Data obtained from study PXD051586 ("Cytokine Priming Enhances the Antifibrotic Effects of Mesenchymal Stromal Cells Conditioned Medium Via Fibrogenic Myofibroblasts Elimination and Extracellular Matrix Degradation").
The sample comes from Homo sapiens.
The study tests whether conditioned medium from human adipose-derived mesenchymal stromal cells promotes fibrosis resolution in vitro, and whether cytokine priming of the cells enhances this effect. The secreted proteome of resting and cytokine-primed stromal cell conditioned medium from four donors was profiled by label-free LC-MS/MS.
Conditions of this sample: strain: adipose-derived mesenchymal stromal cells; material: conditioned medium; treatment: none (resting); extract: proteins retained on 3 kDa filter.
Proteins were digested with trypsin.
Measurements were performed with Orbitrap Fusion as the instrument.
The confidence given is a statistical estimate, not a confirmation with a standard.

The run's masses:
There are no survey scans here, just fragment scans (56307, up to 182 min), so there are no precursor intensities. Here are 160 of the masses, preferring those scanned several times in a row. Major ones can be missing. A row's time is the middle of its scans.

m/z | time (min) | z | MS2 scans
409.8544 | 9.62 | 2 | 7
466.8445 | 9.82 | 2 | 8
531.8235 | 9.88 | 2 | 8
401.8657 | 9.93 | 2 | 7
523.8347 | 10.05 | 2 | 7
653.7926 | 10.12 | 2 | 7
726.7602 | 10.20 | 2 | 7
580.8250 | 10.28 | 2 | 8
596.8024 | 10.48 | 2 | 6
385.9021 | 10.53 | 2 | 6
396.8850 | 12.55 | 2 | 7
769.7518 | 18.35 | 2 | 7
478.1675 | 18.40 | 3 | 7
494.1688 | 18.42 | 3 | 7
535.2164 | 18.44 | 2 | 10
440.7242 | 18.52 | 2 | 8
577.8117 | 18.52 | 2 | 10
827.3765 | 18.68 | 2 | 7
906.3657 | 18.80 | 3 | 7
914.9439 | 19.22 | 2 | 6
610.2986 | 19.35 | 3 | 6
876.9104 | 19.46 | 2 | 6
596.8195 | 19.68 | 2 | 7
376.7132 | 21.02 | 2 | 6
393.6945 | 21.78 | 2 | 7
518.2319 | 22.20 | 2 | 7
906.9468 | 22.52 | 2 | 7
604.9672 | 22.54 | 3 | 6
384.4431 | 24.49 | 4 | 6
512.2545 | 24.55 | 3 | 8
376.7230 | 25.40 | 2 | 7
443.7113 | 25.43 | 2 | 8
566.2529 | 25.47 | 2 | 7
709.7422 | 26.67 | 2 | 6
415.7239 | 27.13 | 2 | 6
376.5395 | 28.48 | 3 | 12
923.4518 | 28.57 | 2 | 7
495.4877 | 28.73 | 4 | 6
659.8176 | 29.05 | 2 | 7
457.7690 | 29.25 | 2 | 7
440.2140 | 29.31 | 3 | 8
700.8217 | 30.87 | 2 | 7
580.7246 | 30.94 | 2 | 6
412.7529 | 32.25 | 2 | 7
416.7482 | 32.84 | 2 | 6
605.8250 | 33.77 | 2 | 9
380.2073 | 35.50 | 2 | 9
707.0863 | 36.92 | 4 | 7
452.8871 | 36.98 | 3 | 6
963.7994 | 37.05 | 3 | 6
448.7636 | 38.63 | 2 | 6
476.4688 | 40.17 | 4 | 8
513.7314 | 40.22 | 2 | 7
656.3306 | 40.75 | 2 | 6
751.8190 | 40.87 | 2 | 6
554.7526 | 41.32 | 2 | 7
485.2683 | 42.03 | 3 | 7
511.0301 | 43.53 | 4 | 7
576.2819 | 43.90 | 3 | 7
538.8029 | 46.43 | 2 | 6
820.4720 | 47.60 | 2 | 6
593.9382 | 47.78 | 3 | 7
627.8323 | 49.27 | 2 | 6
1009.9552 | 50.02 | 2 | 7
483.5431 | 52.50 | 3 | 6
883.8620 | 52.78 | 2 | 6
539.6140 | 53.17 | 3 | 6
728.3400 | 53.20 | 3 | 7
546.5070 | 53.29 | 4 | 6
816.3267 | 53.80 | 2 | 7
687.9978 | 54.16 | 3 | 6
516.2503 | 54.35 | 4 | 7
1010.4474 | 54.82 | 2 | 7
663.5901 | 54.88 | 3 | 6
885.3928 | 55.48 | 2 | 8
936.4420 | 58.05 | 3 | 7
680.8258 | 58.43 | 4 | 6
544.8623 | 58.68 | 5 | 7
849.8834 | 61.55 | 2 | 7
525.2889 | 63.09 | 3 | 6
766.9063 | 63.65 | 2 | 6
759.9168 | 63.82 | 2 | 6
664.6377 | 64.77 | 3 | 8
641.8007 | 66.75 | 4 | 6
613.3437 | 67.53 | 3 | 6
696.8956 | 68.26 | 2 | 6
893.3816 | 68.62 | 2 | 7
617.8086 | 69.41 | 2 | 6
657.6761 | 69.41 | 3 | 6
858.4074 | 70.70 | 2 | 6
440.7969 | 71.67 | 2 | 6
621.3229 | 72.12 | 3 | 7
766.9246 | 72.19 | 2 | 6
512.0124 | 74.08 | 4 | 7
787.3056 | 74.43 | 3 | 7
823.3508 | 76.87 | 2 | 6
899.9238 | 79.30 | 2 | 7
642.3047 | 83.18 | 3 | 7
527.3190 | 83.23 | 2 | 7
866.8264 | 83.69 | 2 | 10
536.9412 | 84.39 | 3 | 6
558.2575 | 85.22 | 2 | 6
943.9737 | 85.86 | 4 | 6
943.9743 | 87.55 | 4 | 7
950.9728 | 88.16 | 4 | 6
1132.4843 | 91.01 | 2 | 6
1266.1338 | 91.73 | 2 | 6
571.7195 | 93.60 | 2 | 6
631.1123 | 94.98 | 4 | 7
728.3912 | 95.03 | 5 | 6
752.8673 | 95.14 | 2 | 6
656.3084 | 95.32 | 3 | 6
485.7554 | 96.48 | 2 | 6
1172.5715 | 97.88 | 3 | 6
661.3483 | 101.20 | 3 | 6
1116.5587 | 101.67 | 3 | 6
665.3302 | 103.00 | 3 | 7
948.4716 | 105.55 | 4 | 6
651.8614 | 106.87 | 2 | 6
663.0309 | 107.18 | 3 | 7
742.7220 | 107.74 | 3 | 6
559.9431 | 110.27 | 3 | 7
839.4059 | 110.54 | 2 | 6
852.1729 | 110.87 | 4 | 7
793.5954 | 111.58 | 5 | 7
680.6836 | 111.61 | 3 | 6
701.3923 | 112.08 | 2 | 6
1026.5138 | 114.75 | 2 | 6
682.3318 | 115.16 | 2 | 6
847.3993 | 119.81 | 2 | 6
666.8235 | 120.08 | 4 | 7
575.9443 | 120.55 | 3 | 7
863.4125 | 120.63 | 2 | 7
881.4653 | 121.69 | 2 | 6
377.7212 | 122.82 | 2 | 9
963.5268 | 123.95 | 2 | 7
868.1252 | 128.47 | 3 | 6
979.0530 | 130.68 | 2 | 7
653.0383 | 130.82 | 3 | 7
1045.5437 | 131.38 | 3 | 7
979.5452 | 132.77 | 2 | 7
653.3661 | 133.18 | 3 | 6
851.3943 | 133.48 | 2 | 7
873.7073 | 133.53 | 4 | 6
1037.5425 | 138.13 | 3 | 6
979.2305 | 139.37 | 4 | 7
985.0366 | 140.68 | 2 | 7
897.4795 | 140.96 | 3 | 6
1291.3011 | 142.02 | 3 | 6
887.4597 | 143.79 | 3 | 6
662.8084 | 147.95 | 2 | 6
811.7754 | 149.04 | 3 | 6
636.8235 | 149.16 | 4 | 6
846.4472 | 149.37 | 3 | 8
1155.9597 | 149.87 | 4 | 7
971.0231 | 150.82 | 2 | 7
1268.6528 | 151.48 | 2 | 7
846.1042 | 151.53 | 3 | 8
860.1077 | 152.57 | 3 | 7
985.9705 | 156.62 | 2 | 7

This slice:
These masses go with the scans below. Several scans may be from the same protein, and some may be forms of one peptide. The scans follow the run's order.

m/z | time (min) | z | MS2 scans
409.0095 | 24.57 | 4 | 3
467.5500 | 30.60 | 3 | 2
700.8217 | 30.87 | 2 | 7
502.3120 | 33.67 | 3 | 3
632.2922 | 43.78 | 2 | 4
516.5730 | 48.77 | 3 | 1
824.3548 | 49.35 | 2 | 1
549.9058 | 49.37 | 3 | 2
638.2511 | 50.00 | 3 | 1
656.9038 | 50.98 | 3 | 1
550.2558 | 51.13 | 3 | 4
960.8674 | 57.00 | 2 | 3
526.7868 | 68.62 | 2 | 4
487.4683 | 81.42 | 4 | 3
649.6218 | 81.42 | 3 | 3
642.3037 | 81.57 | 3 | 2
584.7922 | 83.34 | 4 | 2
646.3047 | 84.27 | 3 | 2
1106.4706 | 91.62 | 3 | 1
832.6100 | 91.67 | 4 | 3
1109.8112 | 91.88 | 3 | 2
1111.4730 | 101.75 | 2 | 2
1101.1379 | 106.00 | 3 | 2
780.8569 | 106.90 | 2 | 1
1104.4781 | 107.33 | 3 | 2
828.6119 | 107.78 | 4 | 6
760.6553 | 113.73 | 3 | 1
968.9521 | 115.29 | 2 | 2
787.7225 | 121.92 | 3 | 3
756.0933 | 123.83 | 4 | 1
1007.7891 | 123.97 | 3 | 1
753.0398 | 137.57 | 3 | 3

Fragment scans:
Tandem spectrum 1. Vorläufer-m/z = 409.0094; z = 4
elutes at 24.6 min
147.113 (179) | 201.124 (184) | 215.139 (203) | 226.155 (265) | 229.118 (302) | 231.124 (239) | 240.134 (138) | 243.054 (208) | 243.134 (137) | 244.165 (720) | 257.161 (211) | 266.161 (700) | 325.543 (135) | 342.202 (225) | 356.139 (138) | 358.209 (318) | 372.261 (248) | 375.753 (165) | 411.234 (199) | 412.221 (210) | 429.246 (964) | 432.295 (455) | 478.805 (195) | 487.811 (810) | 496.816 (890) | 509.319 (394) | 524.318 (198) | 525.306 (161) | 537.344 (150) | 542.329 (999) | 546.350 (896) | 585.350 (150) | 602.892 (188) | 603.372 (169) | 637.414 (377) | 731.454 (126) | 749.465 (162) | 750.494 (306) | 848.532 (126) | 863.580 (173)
Peptide matches:
1) KQTALVELLKHKPK | almost certain
Fragment ions: 147.11 = y1 | 244.17 = y2 | 372.26 = y3 | 509.32 = y4 | 637.41 = y5 | 750.49 = y6 | 375.75 = y6^2 | 863.58 = y7 | 432.30 = y7^2 | 496.82 = y8^2 | 546.35 = y9^2 | 602.89 = y10^2 | 257.16 = b2 | 358.21 = b3 | 429.25 = b4 | 542.33 = b5 | 226.16 = y2-18 | 487.81 = y8-18^2 | 537.34 = y9-18^2 | 240.13 = b2-17 | 411.23 = b4-18 | 412.22 = b4-17 | 524.32 = b5-18 | 525.31 = b5-17 | 201.12 = internal VE-28 | 215.14 = internal EL-28 | 229.12 = internal VE | 243.13 = internal EL | 266.16 = internal KH | 342.20 = internal LVE

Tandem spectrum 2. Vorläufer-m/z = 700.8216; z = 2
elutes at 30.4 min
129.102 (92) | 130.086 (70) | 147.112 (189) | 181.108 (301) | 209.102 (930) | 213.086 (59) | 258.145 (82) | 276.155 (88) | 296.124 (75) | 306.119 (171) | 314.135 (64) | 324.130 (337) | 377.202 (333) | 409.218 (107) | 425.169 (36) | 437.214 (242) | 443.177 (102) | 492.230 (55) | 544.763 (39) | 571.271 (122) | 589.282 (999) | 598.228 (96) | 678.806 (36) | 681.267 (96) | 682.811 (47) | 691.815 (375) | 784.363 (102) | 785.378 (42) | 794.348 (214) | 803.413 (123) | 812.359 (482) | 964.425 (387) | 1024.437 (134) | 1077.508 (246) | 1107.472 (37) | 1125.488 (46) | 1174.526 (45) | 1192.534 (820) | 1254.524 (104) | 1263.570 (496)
Peptide matches:
1) HADIC(cm)TLPDTEK | almost certain
Fragment ions: 147.11 = y1 | 276.16 = y2 | 377.20 = y3 | 492.23 = y4 | 589.28 = y5 | 803.41 = y7 | 964.43 = y8 | 1077.51 = y9 | 1192.53 = y10 | 1263.57 = y11 | 209.10 = b2 | 324.13 = b3 | 437.21 = b4 | 598.23 = b5 | 812.36 = b7 | 1024.44 = b9 | 1125.49 = b10 | 1254.52 = b11 | 129.10 = y1-18 | 130.09 = y1-17 | 258.15 = y2-18 | 571.27 = y5-18 | 1174.53 = y10-18 | 306.12 = b3-18 | 681.27 = b6-18 | 794.35 = b7-18 | 1107.47 = b10-18 | 181.11 = a2 | 409.22 = a4 | 784.36 = a7 | 691.82 = precursor-18^2 | 213.09 = internal PD | 296.12 = internal PDT-18 | 314.14 = internal PDT | 443.18 = internal PDTE

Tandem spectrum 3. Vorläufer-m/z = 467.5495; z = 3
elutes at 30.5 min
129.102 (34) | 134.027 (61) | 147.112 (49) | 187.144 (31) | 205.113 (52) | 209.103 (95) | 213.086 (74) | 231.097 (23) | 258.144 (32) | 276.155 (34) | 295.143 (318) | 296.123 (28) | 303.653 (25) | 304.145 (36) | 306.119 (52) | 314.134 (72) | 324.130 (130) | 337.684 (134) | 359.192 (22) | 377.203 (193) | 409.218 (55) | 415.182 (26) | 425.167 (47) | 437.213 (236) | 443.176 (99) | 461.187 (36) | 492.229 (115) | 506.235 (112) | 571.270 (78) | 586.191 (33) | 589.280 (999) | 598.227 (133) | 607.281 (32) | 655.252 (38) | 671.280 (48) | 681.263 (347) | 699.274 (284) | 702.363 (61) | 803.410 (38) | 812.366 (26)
The same neutral mass as scan 2, in a different charge state and at about the same time. Shared peaks include scan 2's b5, b7, y1, y2, y3, y4, y5 and y7.
Peptide matches:
1) HADIC(cm)TLPDTEK | almost certain
Fragment ions: 147.11 = y1 | 276.16 = y2 | 377.20 = y3 | 492.23 = y4 | 589.28 = y5 | 295.14 = y5^2 | 702.36 = y6 | 803.41 = y7 | 209.10 = b2 | 324.13 = b3 | 437.21 = b4 | 598.23 = b5 | 699.27 = b6 | 812.37 = b7 | 129.10 = y1-18 | 258.14 = y2-18 | 359.19 = y3-18 | 571.27 = y5-18 | 306.12 = b3-18 | 681.26 = b6-18 | 409.22 = a4 | 671.28 = a6 | 213.09 = internal PD | 231.10 = internal TE | 296.12 = internal PDT-18 | 314.13 = internal PDT | 443.18 = internal PDTE

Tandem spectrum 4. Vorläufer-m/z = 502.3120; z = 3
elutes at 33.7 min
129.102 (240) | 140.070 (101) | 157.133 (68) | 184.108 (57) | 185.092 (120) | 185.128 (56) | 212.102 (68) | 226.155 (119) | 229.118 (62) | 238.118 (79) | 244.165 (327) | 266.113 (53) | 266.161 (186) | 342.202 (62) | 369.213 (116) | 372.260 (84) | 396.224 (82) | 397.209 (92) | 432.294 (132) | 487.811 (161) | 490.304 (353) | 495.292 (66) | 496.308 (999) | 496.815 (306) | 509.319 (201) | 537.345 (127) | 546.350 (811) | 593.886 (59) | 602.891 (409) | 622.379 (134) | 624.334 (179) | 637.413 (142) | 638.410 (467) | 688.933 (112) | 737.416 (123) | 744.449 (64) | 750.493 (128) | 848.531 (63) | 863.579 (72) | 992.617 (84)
Relative to scan 1, the neutral mass is about 128.09 Da lighter. Shared peaks include scan 1's y4, y5, y6, y7, y7^2, y8^2, y9^2 and y10^2.
Peptide matches:
1) QTALVELLKHKPK | almost certain
Fragment ions: 244.17 = y2 | 372.26 = y3 | 509.32 = y4 | 637.41 = y5 | 750.49 = y6 | 863.58 = y7 | 432.29 = y7^2 | 992.62 = y8 | 496.82 = y8^2 | 546.35 = y9^2 | 602.89 = y10^2 | 638.41 = y11^2 | 688.93 = y12^2 | 129.10 = y1-18 | 226.16 = y2-18 | 487.81 = y8-18^2 | 537.35 = y9-18^2 | 593.89 = y10-18^2 | 212.10 = b2-18 | 396.22 = b4-18 | 397.21 = b4-17 | 495.29 = b5-18 | 624.33 = b6-18 | 737.42 = b7-18 | 622.38 = b11-18^2 | 496.31 = precursor-18^3 | 157.13 = internal AL-28 | 185.13 = internal AL | 229.12 = internal VE | 266.16 = internal KH | 342.20 = internal LVE

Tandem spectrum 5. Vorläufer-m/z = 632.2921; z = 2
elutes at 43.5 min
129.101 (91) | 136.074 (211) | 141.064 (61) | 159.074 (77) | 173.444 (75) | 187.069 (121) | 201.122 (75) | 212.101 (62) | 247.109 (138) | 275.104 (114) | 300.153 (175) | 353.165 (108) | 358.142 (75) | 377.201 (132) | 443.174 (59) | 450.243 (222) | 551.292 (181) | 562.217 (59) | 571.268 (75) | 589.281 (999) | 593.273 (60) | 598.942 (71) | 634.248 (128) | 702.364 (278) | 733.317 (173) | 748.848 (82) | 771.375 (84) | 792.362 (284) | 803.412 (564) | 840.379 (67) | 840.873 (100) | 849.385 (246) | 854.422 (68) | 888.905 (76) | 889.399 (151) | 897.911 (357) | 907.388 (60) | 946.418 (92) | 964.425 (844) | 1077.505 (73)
Against scan 3, the neutral mass is about 137.06 Da lighter. The peaks in common include that scan's y3, y5, y6 and y7. Moved by the same mass: that scan's b3 to 187.07 (b2 here), b4 to 300.15 (b3 here), b6 to 562.22 (b5 here).
Peptide matches:
1) ADIC(cm)TLPDTEK | almost certain
Fragment ions: 377.20 = y3 | 589.28 = y5 | 702.36 = y6 | 803.41 = y7 | 964.43 = y8 | 1077.51 = y9 | 187.07 = b2 | 300.15 = b3 | 562.22 = b5 | 129.10 = y1-18 | 571.27 = y5-18 | 946.42 = y8-18 | 159.07 = a2 | 247.11 = internal IC(cm)-28 | 275.10 = internal IC(cm) | 443.17 = internal PDTE

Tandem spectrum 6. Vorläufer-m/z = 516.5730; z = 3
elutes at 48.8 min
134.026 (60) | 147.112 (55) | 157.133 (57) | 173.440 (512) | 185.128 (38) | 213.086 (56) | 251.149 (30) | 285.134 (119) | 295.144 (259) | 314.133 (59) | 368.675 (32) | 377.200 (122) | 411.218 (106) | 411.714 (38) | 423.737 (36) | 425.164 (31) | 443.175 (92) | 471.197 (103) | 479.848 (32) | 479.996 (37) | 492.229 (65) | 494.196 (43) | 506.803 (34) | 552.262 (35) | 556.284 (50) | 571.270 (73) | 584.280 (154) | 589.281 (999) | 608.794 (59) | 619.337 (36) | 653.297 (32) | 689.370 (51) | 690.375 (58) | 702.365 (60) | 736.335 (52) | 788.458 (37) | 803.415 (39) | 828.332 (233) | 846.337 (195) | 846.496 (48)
Relative to scan 2, this peptide measures about 147.07 Da heavier. The peaks in common include scan 2's y1, y3, y4, y5 and y7. Moved by the same mass: scan 2's b3 to 471.20 (b4 here), b4 to 584.28 (b5 here).
Peptide matches:
1) FHADIC(cm)TLPDTEK | almost certain
Fragment ions: 147.11 = y1 | 377.20 = y3 | 492.23 = y4 | 589.28 = y5 | 295.14 = y5^2 | 702.37 = y6 | 803.42 = y7 | 285.13 = b2 | 471.20 = b4 | 584.28 = b5 | 846.34 = b7 | 571.27 = y5-18 | 828.33 = b7-18 | 556.28 = a5 | 213.09 = internal PD | 314.13 = internal PDT | 443.18 = internal PDTE

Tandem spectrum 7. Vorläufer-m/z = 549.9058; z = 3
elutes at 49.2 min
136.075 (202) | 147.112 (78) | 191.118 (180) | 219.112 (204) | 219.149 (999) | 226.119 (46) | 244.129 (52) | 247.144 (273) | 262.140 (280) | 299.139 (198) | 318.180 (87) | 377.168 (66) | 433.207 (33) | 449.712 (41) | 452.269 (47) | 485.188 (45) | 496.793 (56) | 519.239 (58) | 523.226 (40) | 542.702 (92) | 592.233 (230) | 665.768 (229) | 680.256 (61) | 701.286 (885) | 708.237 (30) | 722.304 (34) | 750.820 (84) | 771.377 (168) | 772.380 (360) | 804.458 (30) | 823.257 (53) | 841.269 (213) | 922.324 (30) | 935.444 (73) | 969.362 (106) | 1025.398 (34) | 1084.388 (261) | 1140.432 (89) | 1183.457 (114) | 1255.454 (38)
Peptide matches:
1) FVAFVDKC(cm)C(cm)AADDK | almost certain
Fragment ions: 147.11 = y1 | 262.14 = y2 | 377.17 = y3 | 519.24 = y5 | 680.26 = y6 | 841.27 = y7 | 969.36 = y8 | 485.19 = y8^2 | 1084.39 = y9 | 542.70 = y9^2 | 1183.46 = y10 | 592.23 = y10^2 | 665.77 = y11^2 | 701.29 = y12^2 | 750.82 = y13^2 | 247.14 = b2 | 318.18 = b3 | 244.13 = y2-18 | 823.26 = y7-18 | 219.15 = a2 | 191.12 = internal AF-28 | 219.11 = internal AF | 433.21 = internal AFVD

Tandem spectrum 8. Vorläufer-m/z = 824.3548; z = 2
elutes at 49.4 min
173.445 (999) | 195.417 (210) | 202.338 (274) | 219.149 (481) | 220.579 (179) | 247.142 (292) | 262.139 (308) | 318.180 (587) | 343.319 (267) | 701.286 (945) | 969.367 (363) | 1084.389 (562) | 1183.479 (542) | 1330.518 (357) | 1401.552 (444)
The same neutral mass as scan 7, in a different charge state and at about the same time. Recurring here: that scan's b2, b3, y2, y8, y9, y10 and y12^2.
Peptide matches:
1) FVAFVDKC(cm)C(cm)AADDK | highly likely
Fragment ions: 262.14 = y2 | 969.37 = y8 | 1084.39 = y9 | 1183.48 = y10 | 1330.52 = y11 | 1401.55 = y12 | 701.29 = y12^2 | 247.14 = b2 | 318.18 = b3 | 219.15 = a2

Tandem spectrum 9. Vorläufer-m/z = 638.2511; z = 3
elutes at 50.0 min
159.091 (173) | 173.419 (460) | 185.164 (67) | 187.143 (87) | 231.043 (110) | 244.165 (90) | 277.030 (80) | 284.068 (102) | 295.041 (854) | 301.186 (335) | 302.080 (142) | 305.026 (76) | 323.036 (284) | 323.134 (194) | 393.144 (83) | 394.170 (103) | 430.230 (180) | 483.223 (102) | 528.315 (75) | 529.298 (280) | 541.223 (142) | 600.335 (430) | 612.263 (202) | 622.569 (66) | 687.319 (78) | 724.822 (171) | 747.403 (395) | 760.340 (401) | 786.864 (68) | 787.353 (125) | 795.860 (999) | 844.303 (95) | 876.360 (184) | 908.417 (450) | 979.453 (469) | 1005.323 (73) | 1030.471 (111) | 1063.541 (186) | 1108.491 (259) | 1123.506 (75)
Peptide matches:
1) C(cm)C(cm)AAD(-h2o)DKEAC(cm)FAVEGPK | about even
2) C(cm)C(cm)AADD(-h2o)KEAC(cm)FAVEGPK | about even
Fragment ions for the leading candidate: 244.17 = y2 | 301.19 = y3 | 430.23 = y4 | 529.30 = y5 | 600.34 = y6 | 747.40 = y7 | 908.42 = y8 | 979.45 = y9 | 1108.49 = y10 | 724.82 = y13^2 | 760.34 = y14^2 | 795.86 = y15^2 | 876.36 = y16^2 | 323.04 = b2 | 1005.32 = b9 | 305.03 = b2-18 | 295.04 = a2

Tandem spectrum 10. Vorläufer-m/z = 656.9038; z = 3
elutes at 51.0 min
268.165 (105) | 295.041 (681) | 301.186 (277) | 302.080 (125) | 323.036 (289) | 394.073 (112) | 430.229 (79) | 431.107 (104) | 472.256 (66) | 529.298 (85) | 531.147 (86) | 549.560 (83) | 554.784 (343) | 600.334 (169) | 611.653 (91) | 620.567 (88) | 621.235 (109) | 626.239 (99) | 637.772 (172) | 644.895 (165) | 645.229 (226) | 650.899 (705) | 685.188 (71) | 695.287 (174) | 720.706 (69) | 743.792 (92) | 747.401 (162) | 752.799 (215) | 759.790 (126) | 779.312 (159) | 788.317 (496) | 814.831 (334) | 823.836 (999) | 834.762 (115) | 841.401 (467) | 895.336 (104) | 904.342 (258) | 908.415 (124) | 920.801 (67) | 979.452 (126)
Peptide matches: no peptide assigned

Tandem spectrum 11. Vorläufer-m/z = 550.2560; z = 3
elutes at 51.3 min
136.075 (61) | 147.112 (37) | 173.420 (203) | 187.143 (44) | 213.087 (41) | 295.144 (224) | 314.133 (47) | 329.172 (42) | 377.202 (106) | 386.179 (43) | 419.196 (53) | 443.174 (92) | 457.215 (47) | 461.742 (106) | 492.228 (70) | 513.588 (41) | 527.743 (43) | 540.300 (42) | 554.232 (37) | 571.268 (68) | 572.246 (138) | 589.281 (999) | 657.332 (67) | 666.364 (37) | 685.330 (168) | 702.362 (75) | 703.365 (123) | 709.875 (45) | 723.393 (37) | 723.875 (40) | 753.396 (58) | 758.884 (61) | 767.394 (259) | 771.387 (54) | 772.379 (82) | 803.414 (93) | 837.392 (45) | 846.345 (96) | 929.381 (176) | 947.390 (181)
Against scan 6, this peptide measures about 101.05 Da heavier. Recurring here: scan 6's y1, y3, y4, y5, y5^2, y6 and y7. Moved by the same mass: that scan's b2 to 386.18 (b3 here), b4 to 572.25 (b5 here), b5 to 685.33 (b6 here), b7 to 947.39 (b8 here).
Peptide matches:
1) TFHADIC(cm)TLPDTEK | almost certain
Fragment ions: 147.11 = y1 | 377.20 = y3 | 492.23 = y4 | 589.28 = y5 | 295.14 = y5^2 | 702.36 = y6 | 803.41 = y7 | 386.18 = b3 | 457.22 = b4 | 572.25 = b5 | 685.33 = b6 | 846.35 = b7 | 947.39 = b8 | 571.27 = y5-18 | 554.23 = b5-18 | 929.38 = b8-18 | 657.33 = a6 | 213.09 = internal PD | 314.13 = internal PDT | 443.17 = internal PDTE

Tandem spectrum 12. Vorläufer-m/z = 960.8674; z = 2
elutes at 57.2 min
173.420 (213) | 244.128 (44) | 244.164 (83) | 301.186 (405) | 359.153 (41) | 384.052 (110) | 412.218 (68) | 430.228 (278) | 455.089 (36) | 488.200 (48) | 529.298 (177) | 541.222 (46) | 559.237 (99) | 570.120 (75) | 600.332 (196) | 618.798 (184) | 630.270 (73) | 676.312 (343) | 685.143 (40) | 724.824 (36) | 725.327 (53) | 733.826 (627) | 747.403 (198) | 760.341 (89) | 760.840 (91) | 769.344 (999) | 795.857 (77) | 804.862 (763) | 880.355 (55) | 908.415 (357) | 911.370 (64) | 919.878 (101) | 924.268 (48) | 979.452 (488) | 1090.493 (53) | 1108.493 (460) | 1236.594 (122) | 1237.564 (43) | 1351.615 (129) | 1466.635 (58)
Peptide matches:
1) C(triox)C(cm)AADDKEAC(cm)FAVEGPK | highly likely
Fragment ions: 244.16 = y2 | 301.19 = y3 | 430.23 = y4 | 529.30 = y5 | 600.33 = y6 | 747.40 = y7 | 908.42 = y8 | 979.45 = y9 | 1108.49 = y10 | 1236.59 = y11 | 618.80 = y11^2 | 1351.62 = y12 | 676.31 = y12^2 | 1466.64 = y13 | 733.83 = y13^2 | 769.34 = y14^2 | 804.86 = y15^2 | 384.05 = b3 | 455.09 = b4 | 570.12 = b5 | 685.14 = b6 | 412.22 = y4-18 | 1090.49 = y10-18 | 724.82 = y13-18^2 | 760.34 = y14-18^2 | 795.86 = y15-18^2 | 924.27 = b8-18 | 244.13 = internal DK | 359.15 = internal DDK | 488.20 = internal DDKE | 725.33 = y13-18^2 13C | 760.84 = y14-18^2 13C

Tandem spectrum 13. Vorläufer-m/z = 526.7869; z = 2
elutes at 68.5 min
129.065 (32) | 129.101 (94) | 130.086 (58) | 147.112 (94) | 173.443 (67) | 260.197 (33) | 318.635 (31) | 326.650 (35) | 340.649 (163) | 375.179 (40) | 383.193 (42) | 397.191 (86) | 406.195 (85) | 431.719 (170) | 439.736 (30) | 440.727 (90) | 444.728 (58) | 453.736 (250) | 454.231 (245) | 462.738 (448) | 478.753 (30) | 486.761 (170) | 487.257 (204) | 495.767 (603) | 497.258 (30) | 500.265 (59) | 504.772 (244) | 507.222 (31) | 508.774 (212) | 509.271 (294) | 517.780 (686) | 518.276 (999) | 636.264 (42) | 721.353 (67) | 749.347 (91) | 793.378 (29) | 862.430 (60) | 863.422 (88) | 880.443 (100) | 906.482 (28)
Peptide matches: not identified

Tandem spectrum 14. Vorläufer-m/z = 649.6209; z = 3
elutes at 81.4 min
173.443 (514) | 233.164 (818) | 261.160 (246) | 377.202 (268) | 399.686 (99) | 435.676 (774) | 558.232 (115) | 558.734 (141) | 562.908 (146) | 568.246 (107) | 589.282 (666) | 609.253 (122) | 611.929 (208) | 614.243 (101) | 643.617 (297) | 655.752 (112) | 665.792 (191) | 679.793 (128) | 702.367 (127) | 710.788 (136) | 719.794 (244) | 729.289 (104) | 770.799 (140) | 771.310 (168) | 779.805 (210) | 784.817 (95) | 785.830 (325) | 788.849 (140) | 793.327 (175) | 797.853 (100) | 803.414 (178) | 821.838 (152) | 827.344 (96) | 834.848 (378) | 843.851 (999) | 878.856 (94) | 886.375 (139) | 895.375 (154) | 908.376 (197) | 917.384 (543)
Compared with scan 11, this peptide measures about 298.09 Da heavier. Recurring here: scan 11's y3, y5, y6 and y7.
Peptide matches:
1) LFTFHADIC(cm)TLPDTEK + a calcium ion in place of two protons (+37.947 Da) (site open) | highly likely
Fragment ions: 377.20 = y3 | 589.28 = y5 | 702.37 = y6 | 803.41 = y7 | 719.79 = y12^2 | 793.33 = y13^2 | 843.85 = y14^2 | 562.91 = y14^3 | 917.38 = y15^2 | 611.93 = y15^3 | 261.16 = b2 | 435.68 = b7^2 | 679.79 = b11^2 | 785.83 = b13^2 | 710.79 = y12-18^2 | 784.82 = y13-17^2 | 834.85 = y14-18^2 | 908.38 = y15-18^2 | 614.24 = b10-18^2 | 827.34 = b14-18^2 | 233.16 = a2 | 643.62 = precursor-18^3

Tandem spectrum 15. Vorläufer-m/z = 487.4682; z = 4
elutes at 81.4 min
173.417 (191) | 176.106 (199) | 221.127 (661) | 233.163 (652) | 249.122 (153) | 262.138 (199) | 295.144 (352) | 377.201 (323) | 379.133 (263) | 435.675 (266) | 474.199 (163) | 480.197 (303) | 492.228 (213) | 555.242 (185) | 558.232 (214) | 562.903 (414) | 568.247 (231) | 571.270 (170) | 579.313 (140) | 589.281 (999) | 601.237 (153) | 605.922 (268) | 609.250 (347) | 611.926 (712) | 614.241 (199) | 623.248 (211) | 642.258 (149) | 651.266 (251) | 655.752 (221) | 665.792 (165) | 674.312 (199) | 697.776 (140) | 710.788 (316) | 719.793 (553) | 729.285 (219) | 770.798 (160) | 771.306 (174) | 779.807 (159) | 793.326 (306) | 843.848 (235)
The same neutral mass as scan 14, at another charge and at about the same time. Shared peaks include that scan's b7^2, y3, y5, y12^2, y13^2, y14^2, y14^3 and y15^3.
Peptide matches:
1) LFTFHADIC(cm)TLPDTEK + a calcium ion in place of two protons (+37.947 Da) (site open) | highly likely
Fragment ions: 377.20 = y3 | 492.23 = y4 | 589.28 = y5 | 295.14 = y5^2 | 651.27 = y11^2 | 719.79 = y12^2 | 480.20 = y12^3 | 793.33 = y13^2 | 843.85 = y14^2 | 562.90 = y14^3 | 611.93 = y15^3 | 435.68 = b7^2 | 623.25 = b10^2 | 571.27 = y5-18 | 474.20 = y8-17^2 | 642.26 = y11-18^2 | 710.79 = y12-18^2 | 614.24 = b10-18^2 | 233.16 = a2 | 221.13 = internal FT-28 | 249.12 = internal FT

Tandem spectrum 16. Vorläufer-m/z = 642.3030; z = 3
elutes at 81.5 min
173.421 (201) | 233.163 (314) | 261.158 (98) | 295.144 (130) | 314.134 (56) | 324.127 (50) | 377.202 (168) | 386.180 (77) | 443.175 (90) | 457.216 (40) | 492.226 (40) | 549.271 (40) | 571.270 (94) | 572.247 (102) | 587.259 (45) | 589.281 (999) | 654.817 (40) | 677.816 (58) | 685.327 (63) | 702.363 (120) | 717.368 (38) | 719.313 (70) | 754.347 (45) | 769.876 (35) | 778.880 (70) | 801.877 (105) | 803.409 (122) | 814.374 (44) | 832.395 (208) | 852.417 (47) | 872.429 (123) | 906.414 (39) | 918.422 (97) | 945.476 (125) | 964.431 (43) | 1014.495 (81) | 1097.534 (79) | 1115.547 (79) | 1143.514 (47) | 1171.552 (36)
Peptide matches: none found

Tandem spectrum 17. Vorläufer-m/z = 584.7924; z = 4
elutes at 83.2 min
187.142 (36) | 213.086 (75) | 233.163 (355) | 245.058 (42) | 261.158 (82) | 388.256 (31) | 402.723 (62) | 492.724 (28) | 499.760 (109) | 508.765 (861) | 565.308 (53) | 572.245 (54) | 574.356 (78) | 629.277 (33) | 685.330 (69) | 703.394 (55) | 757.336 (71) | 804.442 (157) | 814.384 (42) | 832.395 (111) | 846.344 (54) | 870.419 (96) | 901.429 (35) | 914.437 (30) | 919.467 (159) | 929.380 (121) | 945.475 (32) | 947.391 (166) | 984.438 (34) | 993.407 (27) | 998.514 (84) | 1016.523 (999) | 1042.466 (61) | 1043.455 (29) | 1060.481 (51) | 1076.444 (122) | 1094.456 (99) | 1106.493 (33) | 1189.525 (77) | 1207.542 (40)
Peptide matches:
1) LFTFHADIC(cm)TLPDTEK(cm)QIK | more likely than not
Fragment ions: 388.26 = y3 | 574.36 = y4 | 703.39 = y5 | 804.44 = y6 | 402.72 = y6^2 | 919.47 = y7 | 1016.52 = y8 | 508.77 = y8^2 | 565.31 = y9^2 | 914.44 = y15^2 | 261.16 = b2 | 832.40 = b7 | 945.48 = b8 | 1106.49 = b9 | 1207.54 = b10 | 998.51 = y8-18 | 499.76 = y8-18^2 | 814.38 = b7-18 | 1189.53 = b10-18 | 233.16 = a2 | 213.09 = internal PD | 629.28 = internal PDTEK(cm) | 757.34 = internal PDTEK(cm)Q

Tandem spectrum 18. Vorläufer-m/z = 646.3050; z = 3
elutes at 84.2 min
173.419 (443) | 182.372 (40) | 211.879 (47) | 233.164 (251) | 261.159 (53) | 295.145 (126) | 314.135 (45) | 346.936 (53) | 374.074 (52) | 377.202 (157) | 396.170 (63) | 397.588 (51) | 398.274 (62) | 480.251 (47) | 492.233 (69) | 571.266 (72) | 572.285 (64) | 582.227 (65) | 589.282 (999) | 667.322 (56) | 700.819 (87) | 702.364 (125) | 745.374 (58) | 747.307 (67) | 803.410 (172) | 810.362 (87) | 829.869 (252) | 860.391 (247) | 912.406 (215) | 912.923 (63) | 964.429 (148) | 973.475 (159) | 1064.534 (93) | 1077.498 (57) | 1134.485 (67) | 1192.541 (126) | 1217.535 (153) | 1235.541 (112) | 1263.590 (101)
Relative to scan 14, this peptide measures about 9.95 Da lighter. The peaks in common include that scan's b2, y3, y5, y6 and y7. Shifted by that mass, divided by the ion's charge: that scan's y15^2 to 912.41.
Peptide matches:
1) LFT(fo)FHADIC(cm)TLPDTEK | highly likely
Fragment ions: 377.20 = y3 | 492.23 = y4 | 589.28 = y5 | 295.15 = y5^2 | 702.36 = y6 | 803.41 = y7 | 964.43 = y8 | 1077.50 = y9 | 1192.54 = y10 | 1263.59 = y11 | 700.82 = y12^2 | 912.41 = y15^2 | 261.16 = b2 | 745.37 = b6 | 860.39 = b7 | 973.48 = b8 | 1134.49 = b9 | 1235.54 = b10 | 571.27 = y5-18 | 829.87 = y14-18^2 | 1217.54 = b10-18 | 233.16 = a2 | 314.14 = internal PDT

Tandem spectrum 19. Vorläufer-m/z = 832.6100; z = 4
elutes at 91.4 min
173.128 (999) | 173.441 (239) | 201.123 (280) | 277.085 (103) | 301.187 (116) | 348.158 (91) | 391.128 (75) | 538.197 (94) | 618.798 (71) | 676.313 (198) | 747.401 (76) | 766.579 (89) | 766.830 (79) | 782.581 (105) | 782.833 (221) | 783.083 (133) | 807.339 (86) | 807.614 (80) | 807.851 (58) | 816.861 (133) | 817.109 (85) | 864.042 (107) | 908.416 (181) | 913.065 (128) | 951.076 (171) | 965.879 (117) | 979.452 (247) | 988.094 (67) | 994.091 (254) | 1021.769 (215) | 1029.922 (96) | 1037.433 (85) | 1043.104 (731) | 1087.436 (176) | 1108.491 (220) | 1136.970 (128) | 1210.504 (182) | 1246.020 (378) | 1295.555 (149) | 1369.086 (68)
Against scan 12, this peptide measures about 1406.69 Da heavier. The peaks in common include that scan's y3, y7, y9, y10, y11^2 and y12^2.
Peptide matches:
1) TVM(ox)ENFVAFVDKC(cm)C(cm)AADDKEAC(cm)FAVEGPK | almost certain
Fragment ions: 301.19 = y3 | 747.40 = y7 | 979.45 = y9 | 1108.49 = y10 | 618.80 = y11^2 | 676.31 = y12^2 | 965.88 = y17^2 | 1029.92 = y18^2 | 1087.44 = y19^2 | 1136.97 = y20^2 | 1246.02 = y22^2 | 1295.56 = y23^2 | 864.04 = y23^3 | 1369.09 = y24^2 | 913.07 = y24^3 | 951.08 = y25^3 | 994.09 = y26^3 | 1043.10 = y27^3 | 782.58 = y27^4 | 201.12 = b2 | 348.16 = b3 | 908.42 = b8 | 1210.50 = b21^2 | 807.34 = b21^3 | 173.13 = a2 | 277.09 = internal M(ox)E | 391.13 = internal M(ox)EN | 538.20 = internal M(ox)ENF | 782.83 = y27^4 13C | 783.08 = y27^4 13C2

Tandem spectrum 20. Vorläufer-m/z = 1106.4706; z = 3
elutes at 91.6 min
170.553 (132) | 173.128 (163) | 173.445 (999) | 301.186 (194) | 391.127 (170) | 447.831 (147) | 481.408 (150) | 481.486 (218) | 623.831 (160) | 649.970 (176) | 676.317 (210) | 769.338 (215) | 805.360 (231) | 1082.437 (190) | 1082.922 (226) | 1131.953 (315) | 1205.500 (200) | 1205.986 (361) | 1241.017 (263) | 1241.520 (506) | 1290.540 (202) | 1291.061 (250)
Peptide matches:
1) TVM(ox)ENFVAFVDKC(triox)C(cm)AADDKEAC(cm)FAVEGPK | less likely
Fragment ions: 301.19 = y3 | 676.32 = y12^2 | 769.34 = y14^2 | 1082.44 = y19^2 | 1131.95 = y20^2 | 1241.02 = y22^2 | 1290.54 = y23^2 | 1205.50 = b21^2 | 173.13 = a2 | 391.13 = internal M(ox)EN | 1241.52 = y22^2 13C

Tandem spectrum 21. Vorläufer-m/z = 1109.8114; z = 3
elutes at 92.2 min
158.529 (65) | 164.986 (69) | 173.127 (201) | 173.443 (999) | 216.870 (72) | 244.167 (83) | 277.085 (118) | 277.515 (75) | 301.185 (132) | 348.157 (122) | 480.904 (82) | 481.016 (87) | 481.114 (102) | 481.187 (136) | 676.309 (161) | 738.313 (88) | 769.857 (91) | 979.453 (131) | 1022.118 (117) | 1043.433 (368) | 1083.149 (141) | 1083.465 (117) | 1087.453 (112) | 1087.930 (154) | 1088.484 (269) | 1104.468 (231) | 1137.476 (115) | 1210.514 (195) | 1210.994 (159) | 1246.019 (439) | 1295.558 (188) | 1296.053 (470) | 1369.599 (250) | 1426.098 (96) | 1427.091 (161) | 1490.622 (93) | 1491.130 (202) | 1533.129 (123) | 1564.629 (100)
Same neutral mass as scan 19, at another charge. Recurring here: scan 19's b3, b21^2, y3, y9, y12^2, y19^2, y22^2 and y23^2.
Peptide matches:
1) TVM(ox)ENFVAFVDKC(cm)C(cm)AADDKEAC(cm)FAVEGPK | highly likely
Fragment ions: 244.17 = y2 | 301.19 = y3 | 979.45 = y9 | 676.31 = y12^2 | 1087.45 = y19^2 | 1246.02 = y22^2 | 1295.56 = y23^2 | 1426.10 = y25^2 | 1490.62 = y26^2 | 348.16 = b3 | 738.31 = b6 | 1210.51 = b21^2 | 173.13 = a2 | 1296.05 = y23^2 13C | 1491.13 = y26^2 13C

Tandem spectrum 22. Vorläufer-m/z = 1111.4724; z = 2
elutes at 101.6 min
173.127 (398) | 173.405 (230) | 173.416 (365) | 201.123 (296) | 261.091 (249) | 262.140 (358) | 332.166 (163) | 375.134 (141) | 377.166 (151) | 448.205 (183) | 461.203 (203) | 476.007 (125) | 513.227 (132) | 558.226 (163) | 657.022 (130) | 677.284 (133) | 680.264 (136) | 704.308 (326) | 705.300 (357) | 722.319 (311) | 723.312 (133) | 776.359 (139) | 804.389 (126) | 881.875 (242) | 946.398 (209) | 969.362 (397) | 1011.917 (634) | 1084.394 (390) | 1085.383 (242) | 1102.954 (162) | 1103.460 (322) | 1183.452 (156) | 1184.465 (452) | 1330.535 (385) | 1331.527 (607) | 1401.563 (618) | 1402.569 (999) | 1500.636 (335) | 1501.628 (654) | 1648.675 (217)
Compared with scan 7, this peptide measures about 574.23 Da heavier. The peaks in common include that scan's y2, y3, y6, y8, y9 and y10.
Peptide matches:
1) TVMENFVAFVDKC(cm)C(cm)AADDK | almost certain
Fragment ions: 262.14 = y2 | 377.17 = y3 | 448.21 = y4 | 680.26 = y6 | 969.36 = y8 | 1084.39 = y9 | 1183.45 = y10 | 1330.54 = y11 | 1401.56 = y12 | 1500.64 = y13 | 201.12 = b2 | 332.17 = b3 | 461.20 = b4 | 722.32 = b6 | 558.23 = b5-17 | 704.31 = b6-18 | 705.30 = b6-17 | 173.13 = a2 | 1102.95 = precursor-17^2 | 261.09 = internal ME | 375.13 = internal MEN | 1103.46 = precursor-17^2 13C | 1331.53 = y11 13C | 1402.57 = y12 13C

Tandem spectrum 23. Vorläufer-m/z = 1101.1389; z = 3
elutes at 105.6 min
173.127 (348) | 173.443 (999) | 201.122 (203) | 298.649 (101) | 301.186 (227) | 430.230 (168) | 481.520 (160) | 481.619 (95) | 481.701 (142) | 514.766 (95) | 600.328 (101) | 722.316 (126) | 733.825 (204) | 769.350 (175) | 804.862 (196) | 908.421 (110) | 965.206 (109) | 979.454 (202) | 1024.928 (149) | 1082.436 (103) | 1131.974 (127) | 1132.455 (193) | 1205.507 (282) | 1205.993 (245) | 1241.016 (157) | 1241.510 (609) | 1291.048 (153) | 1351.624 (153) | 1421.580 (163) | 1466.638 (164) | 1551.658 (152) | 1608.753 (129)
Relative to scan 12, the neutral mass is about 1380.67 Da heavier. The peaks in common include that scan's y6, y8, y9, y12, y13, y13^2, y14^2 and y15^2.
Peptide matches:
1) TVMENFVAFVDKC(triox)C(cm)AADDKEAC(cm)FAVEGPK | more likely than not
Fragment ions: 301.19 = y3 | 430.23 = y4 | 600.33 = y6 | 908.42 = y8 | 979.45 = y9 | 1351.62 = y12 | 1466.64 = y13 | 733.83 = y13^2 | 769.35 = y14^2 | 1608.75 = y15 | 804.86 = y15^2 | 1024.93 = y18^2 | 1082.44 = y19^2 | 1131.97 = y20^2 | 1205.51 = y21^2 | 1241.02 = y22^2 | 201.12 = b2 | 722.32 = b6 | 173.13 = a2

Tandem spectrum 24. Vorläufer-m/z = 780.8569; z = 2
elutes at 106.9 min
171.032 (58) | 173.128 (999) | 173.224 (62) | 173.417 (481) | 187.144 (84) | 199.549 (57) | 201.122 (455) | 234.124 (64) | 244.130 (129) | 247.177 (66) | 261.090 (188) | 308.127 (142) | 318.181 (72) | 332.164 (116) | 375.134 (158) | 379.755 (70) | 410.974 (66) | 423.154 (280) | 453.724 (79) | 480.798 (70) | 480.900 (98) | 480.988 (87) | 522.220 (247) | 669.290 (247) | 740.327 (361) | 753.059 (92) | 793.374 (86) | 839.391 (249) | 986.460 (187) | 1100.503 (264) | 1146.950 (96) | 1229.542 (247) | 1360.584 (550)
Relative to scan 22, the neutral mass is about 661.23 Da lighter. Recurring here: that scan's b2 and b3. Shifted by that mass: scan 22's y8 to 308.13 (y2 here), y9 to 423.15 (y3 here), y10 to 522.22 (y4 here), y11 to 669.29 (y5 here), y12 to 740.33 (y6 here).
Peptide matches:
1) TVMENFVAFVDKC(cm) | almost certain
Fragment ions: 308.13 = y2 | 423.15 = y3 | 522.22 = y4 | 669.29 = y5 | 740.33 = y6 | 839.39 = y7 | 986.46 = y8 | 1100.50 = y9 | 1229.54 = y10 | 1360.58 = y11 | 201.12 = b2 | 332.16 = b3 | 173.13 = a2 | 244.13 = internal DK | 261.09 = internal ME | 318.18 = internal FVA | 375.13 = internal MEN

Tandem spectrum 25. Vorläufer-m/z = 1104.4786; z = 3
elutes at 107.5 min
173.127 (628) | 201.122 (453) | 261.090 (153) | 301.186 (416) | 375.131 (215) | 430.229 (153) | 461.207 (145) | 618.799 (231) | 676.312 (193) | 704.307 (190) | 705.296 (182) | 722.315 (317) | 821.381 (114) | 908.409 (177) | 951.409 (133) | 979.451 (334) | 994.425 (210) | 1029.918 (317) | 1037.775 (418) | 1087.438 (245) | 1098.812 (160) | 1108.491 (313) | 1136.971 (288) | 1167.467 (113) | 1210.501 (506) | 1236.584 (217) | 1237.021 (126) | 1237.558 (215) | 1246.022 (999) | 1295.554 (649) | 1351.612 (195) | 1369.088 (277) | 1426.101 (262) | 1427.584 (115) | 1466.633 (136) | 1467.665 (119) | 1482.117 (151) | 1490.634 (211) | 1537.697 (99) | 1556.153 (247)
Against scan 19, this peptide measures about 16.00 Da lighter. Recurring here: that scan's y11^2, y12^2, y18^2, y19^2, y20^2, y22^2, y23^2 and y24^2. Shifted by that mass, divided by the ion's charge: that scan's y27^3 to 1037.78.
Peptide matches:
1) TVMENFVAFVDKC(cm)C(cm)AADDKEAC(cm)FAVEGPK | almost certain
Fragment ions: 301.19 = y3 | 430.23 = y4 | 908.41 = y8 | 979.45 = y9 | 1108.49 = y10 | 1236.58 = y11 | 618.80 = y11^2 | 1351.61 = y12 | 676.31 = y12^2 | 1466.63 = y13 | 1029.92 = y18^2 | 1087.44 = y19^2 | 1136.97 = y20^2 | 1210.50 = y21^2 | 1246.02 = y22^2 | 1295.55 = y23^2 | 1369.09 = y24^2 | 1426.10 = y25^2 | 1490.63 = y26^2 | 1556.15 = y27^2 | 1037.78 = y27^3 | 201.12 = b2 | 461.21 = b4 | 722.32 = b6 | 821.38 = b7 | 1237.02 = y22-18^2 | 1482.12 = y26-17^2 | 704.31 = b6-18 | 705.30 = b6-17 | 173.13 = a2 | 1098.81 = precursor-17^3 | 261.09 = internal ME | 375.13 = internal MEN

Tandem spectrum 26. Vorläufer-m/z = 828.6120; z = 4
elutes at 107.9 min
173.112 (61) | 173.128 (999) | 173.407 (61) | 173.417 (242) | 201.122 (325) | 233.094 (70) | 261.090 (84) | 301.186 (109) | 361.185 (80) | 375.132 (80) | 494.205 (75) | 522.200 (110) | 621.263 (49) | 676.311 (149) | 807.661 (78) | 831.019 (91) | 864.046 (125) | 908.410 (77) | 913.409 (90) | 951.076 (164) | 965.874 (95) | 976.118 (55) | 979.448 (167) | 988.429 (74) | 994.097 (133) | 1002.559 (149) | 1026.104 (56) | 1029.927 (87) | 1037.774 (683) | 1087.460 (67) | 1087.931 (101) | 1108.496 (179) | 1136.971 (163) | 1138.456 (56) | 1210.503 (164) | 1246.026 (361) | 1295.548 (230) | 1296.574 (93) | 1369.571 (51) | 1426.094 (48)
Same neutral mass as scan 25, in a different charge state and at about the same time. The peaks in common include scan 25's y12^2, y18^2, y20^2, y21^2, y22^2, y23^2, y25^2 and y27^3.
Peptide matches:
1) TVMENFVAFVDKC(cm)C(cm)AADDKEAC(cm)FAVEGPK | almost certain
Fragment ions: 301.19 = y3 | 908.41 = y8 | 979.45 = y9 | 1108.50 = y10 | 676.31 = y12^2 | 965.87 = y17^2 | 1029.93 = y18^2 | 1136.97 = y20^2 | 1210.50 = y21^2 | 1246.03 = y22^2 | 831.02 = y22^3 | 1295.55 = y23^2 | 864.05 = y23^3 | 1426.09 = y25^2 | 951.08 = y25^3 | 994.10 = y26^3 | 1037.77 = y27^3 | 201.12 = b2 | 173.13 = a2 | 233.09 = internal ME-28 | 261.09 = internal ME | 361.19 = internal NFV | 375.13 = internal MEN | 522.20 = internal MENF

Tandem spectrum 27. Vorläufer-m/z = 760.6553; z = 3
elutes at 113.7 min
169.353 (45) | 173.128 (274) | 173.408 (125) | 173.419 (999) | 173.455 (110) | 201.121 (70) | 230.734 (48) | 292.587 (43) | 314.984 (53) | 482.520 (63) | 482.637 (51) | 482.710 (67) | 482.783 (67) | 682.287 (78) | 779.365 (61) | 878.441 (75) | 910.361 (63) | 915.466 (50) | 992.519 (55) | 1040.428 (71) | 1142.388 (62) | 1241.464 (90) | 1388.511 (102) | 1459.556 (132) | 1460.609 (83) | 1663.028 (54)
Peptide matches:
1) TVMENFVAFVDK(cm)C(cm)C(cm)AADDK | less likely
Fragment ions: 1142.39 = y9 | 1241.46 = y10 | 1388.51 = y11 | 1459.56 = y12 | 910.36 = y15^2 | 1040.43 = y17^2 | 201.12 = b2 | 173.13 = a2

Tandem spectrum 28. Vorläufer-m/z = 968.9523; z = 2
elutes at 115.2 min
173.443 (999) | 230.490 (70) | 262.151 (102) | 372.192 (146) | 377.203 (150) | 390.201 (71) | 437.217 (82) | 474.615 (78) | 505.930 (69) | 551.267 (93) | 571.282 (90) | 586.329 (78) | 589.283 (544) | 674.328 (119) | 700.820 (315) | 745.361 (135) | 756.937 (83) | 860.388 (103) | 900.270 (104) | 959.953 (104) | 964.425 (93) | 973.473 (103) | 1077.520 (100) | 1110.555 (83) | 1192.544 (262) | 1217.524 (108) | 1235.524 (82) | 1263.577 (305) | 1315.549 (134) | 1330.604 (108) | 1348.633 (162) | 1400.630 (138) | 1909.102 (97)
Same neutral mass as scan 18, in a different charge state, but 31 min later. Shared peaks include that scan's b10, y3, y5, y8, y9, y10, y11 and y12^2.
Peptide matches:
1) LFT(fo)FHADIC(cm)TLPDTEK | about even
2) (fo)-LFTFHADIC(cm)TLPDTEK | less likely
Fragment ions for the leading candidate: 377.20 = y3 | 589.28 = y5 | 964.43 = y8 | 1077.52 = y9 | 1192.54 = y10 | 1263.58 = y11 | 1400.63 = y12 | 700.82 = y12^2 | 390.20 = b3 | 674.33 = b5 | 745.36 = b6 | 860.39 = b7 | 973.47 = b8 | 1235.52 = b10 | 1348.63 = b11 | 372.19 = b3-18 | 1217.52 = b10-18 | 1330.60 = b11-18 | 959.95 = precursor-18^2

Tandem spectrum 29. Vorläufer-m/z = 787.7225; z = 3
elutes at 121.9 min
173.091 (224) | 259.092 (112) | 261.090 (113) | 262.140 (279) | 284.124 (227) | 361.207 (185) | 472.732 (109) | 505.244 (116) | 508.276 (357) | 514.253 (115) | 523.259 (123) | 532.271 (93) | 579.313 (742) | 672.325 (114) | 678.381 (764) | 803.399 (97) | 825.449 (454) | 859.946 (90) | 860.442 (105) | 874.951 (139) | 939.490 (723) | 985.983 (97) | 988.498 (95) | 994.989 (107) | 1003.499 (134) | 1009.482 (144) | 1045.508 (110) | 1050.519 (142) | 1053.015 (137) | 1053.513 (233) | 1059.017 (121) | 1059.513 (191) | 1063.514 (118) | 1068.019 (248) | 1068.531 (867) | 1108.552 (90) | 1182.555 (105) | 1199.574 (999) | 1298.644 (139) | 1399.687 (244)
Peptide matches:
1) ATEEQLK(hex)TVMENFVAFVDK | highly likely
Fragment ions: 262.14 = y2 | 361.21 = y3 | 508.28 = y4 | 579.31 = y5 | 678.38 = y6 | 825.45 = y7 | 939.49 = y8 | 1068.53 = y9 | 1199.57 = y10 | 1298.64 = y11 | 1399.69 = y12 | 173.09 = b2 | 672.33 = b6 | 1063.51 = b8 | 1050.52 = b17^2 | 1182.56 = y10-17 | 284.12 = b3-18 | 472.73 = b7-18^2 | 1045.51 = b8-18 | 523.26 = b8-18^2 | 259.09 = internal EE | 261.09 = internal ME

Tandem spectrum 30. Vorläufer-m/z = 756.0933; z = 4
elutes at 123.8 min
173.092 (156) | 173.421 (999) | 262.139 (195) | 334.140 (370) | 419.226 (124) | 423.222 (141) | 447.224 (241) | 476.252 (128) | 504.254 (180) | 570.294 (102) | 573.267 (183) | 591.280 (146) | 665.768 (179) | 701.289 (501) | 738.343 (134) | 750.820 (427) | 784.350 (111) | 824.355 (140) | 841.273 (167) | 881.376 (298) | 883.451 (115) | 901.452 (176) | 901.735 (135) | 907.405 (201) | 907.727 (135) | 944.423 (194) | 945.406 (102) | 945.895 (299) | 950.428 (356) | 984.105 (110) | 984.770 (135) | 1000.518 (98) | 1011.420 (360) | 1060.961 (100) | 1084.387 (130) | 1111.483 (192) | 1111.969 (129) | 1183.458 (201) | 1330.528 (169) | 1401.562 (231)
Relative to scan 22, this peptide measures about 799.41 Da heavier. Recurring here: that scan's y2, y9, y10, y11 and y12. Moved by the same mass: that scan's b2 to 1000.52 (b9 here).
Peptide matches:
1) ATEEQLKTVMENFVAFVDKC(cm)C(cm)AADDK | almost certain
Fragment ions: 262.14 = y2 | 841.27 = y7 | 1084.39 = y9 | 1183.46 = y10 | 1330.53 = y11 | 665.77 = y11^2 | 1401.56 = y12 | 701.29 = y12^2 | 750.82 = y13^2 | 824.36 = y14^2 | 881.38 = y15^2 | 945.90 = y16^2 | 1011.42 = y17^2 | 1060.96 = y18^2 | 1111.48 = y19^2 | 907.41 = y23^3 | 950.43 = y24^3 | 984.11 = y25^3 | 173.09 = b2 | 901.45 = b8 | 1000.52 = b9 | 883.45 = b8-18

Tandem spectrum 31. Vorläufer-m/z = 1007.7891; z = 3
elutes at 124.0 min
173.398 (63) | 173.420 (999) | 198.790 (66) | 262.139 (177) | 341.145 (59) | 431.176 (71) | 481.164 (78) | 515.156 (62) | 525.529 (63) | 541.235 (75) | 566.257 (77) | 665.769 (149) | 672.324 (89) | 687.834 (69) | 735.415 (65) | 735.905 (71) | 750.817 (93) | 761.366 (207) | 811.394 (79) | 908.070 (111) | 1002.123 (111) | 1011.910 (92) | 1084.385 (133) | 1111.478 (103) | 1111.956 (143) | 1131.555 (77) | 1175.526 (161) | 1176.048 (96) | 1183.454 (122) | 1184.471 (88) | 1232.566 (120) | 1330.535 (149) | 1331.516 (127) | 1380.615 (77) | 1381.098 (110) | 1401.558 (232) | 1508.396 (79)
Same neutral mass as scan 30, at another charge and at about the same time. The peaks in common include scan 30's y2, y9, y10, y11, y11^2, y12, y13^2 and y19^2.
Peptide matches:
1) ATEEQLKTVMENFVAFVDKC(cm)C(cm)AADDK | highly likely
Fragment ions: 262.14 = y2 | 1084.39 = y9 | 1183.45 = y10 | 1330.54 = y11 | 665.77 = y11^2 | 1401.56 = y12 | 750.82 = y13^2 | 1111.48 = y19^2 | 1175.53 = y20^2 | 431.18 = b4 | 672.32 = b6 | 1131.56 = b10 | 687.83 = b12^2 | 761.37 = b13^2 | 1380.62 = b24^2 | 541.24 = b5-18 | 1002.12 = precursor-17^3

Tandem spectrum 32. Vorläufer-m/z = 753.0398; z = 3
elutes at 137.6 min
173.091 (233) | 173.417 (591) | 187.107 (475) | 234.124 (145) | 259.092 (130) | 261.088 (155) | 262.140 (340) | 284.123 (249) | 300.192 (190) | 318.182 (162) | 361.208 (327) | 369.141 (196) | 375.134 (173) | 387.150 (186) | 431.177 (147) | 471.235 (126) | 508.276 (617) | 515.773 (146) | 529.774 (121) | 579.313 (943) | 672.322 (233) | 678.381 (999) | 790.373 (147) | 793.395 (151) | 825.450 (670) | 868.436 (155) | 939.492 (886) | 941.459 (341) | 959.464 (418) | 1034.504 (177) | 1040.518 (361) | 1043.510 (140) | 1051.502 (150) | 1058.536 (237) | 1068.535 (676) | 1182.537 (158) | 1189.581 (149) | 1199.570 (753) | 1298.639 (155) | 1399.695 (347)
Compared with scan 29, the neutral mass is about 104.05 Da lighter. The peaks in common include scan 29's y5, y6, y7, y8, y9, y10, y11 and y12. Moved by the same mass: that scan's b8 to 959.46.
Peptide matches:
1) ATEEQLK(cm)TVMENFVAFVDK | more likely than not
Fragment ions: 262.14 = y2 | 361.21 = y3 | 508.28 = y4 | 579.31 = y5 | 678.38 = y6 | 825.45 = y7 | 939.49 = y8 | 1068.54 = y9 | 1199.57 = y10 | 1298.64 = y11 | 1399.70 = y12 | 793.40 = y13^2 | 173.09 = b2 | 431.18 = b4 | 672.32 = b6 | 959.46 = b8 | 1058.54 = b9 | 529.77 = b9^2 | 1189.58 = b10 | 790.37 = b13^2 | 1051.50 = y9-17 | 1182.54 = y10-17 | 1034.50 = y17-17^2 | 284.12 = b3-18 | 941.46 = b8-18 | 471.24 = b8-18^2 | 1040.52 = b9-18 | 259.09 = internal EE | 261.09 = internal ME | 300.19 = internal LK(cm) | 318.18 = internal FVA | 369.14 = internal EEQ-18 | 375.13 = internal MEN | 387.15 = internal EEQ

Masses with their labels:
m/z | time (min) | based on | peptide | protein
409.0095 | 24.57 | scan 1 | KQTALVELLKHKPK | ALB of Bos taurus, a contaminant
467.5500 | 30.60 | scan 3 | HADIC(cm)TLPDTEK | ALB of Bos taurus, a contaminant
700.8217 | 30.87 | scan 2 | HADIC(cm)TLPDTEK | ALB of Bos taurus, a contaminant
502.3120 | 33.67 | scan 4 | QTALVELLKHKPK | ALB of Bos taurus, a contaminant
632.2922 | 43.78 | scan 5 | ADIC(cm)TLPDTEK | ALB of Bos taurus, a contaminant
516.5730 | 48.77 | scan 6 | FHADIC(cm)TLPDTEK | ALB of Bos taurus, a contaminant
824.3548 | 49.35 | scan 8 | FVAFVDKC(cm)C(cm)AADDK | ALB of Bos taurus, a contaminant
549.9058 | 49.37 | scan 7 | FVAFVDKC(cm)C(cm)AADDK | ALB of Bos taurus, a contaminant
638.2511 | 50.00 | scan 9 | C(cm)C(cm)AAD(-h2o)DKEAC(cm)FAVEGPK (site uncertain) | ALB of Bos taurus, a contaminant
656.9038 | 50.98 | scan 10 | unknown | -
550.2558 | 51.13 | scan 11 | TFHADIC(cm)TLPDTEK | ALB of Bos taurus, a contaminant
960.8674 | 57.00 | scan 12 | C(triox)C(cm)AADDKEAC(cm)FAVEGPK | ALB of Bos taurus, a contaminant
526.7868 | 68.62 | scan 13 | unknown | -
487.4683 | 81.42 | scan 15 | LFTFHADIC(cm)TLPDTEK and a calcium ion in place of two protons (+37.947 Da), position not fixed by the fragments | ALB of Bos taurus, a contaminant
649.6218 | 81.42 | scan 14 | LFTFHADIC(cm)TLPDTEK + a calcium ion in place of two protons (+37.947 Da) (site open) | ALB of Bos taurus, a contaminant
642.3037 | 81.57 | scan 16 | unknown | -
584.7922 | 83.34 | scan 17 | LFTFHADIC(cm)TLPDTEK(cm)QIK (uncertain) | ALB of Bos taurus, a contaminant, if the peptide is right
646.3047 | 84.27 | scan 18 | LFT(fo)FHADIC(cm)TLPDTEK | ALB of Bos taurus, a contaminant
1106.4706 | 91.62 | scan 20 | TVM(ox)ENFVAFVDKC(triox)C(cm)AADDKEAC(cm)FAVEGPK (only a guess) | ALB of Bos taurus, a contaminant, if the peptide is right
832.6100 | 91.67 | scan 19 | TVM(ox)ENFVAFVDKC(cm)C(cm)AADDKEAC(cm)FAVEGPK | ALB of Bos taurus, a contaminant
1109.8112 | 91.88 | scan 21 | TVM(ox)ENFVAFVDKC(cm)C(cm)AADDKEAC(cm)FAVEGPK | ALB of Bos taurus, a contaminant
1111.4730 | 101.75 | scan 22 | TVMENFVAFVDKC(cm)C(cm)AADDK | ALB of Bos taurus, a contaminant
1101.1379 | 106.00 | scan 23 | TVMENFVAFVDKC(triox)C(cm)AADDKEAC(cm)FAVEGPK (uncertain) | ALB of Bos taurus, a contaminant, if the peptide is right
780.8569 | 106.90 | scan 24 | TVMENFVAFVDKC(cm) | ALB of Bos taurus, a contaminant
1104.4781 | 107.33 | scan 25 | TVMENFVAFVDKC(cm)C(cm)AADDKEAC(cm)FAVEGPK | ALB of Bos taurus, a contaminant
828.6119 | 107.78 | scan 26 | TVMENFVAFVDKC(cm)C(cm)AADDKEAC(cm)FAVEGPK | ALB of Bos taurus, a contaminant
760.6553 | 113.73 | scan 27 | TVMENFVAFVDK(cm)C(cm)C(cm)AADDK (only a guess) | ALB of Bos taurus, a contaminant, if the peptide is right
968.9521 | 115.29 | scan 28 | LFT(fo)FHADIC(cm)TLPDTEK (site uncertain) | ALB of Bos taurus, a contaminant
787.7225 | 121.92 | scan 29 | ATEEQLK(hex)TVMENFVAFVDK | ALB of Bos taurus, a contaminant
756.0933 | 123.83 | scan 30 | ATEEQLKTVMENFVAFVDKC(cm)C(cm)AADDK | ALB of Bos taurus, a contaminant
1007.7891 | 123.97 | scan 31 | ATEEQLKTVMENFVAFVDKC(cm)C(cm)AADDK | ALB of Bos taurus, a contaminant
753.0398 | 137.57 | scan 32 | ATEEQLK(cm)TVMENFVAFVDK (uncertain) | ALB of Bos taurus, a contaminant, if the peptide is right

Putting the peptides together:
- Scans 1, 2, 3, 4, 5, 6, 7, 8, 9, 11, 12, 14, 15, 18, 19, 21, 22, 24, 25, 26, 28, 29, 30 and 31: 14 peptides of Albumin (ALB, P02769, Bos taurus), a common contaminant. These scans cover residues 529-544 and 548-597 of its 607 residues. Scans 17, 20, 23, 27 and 32 may belong here too.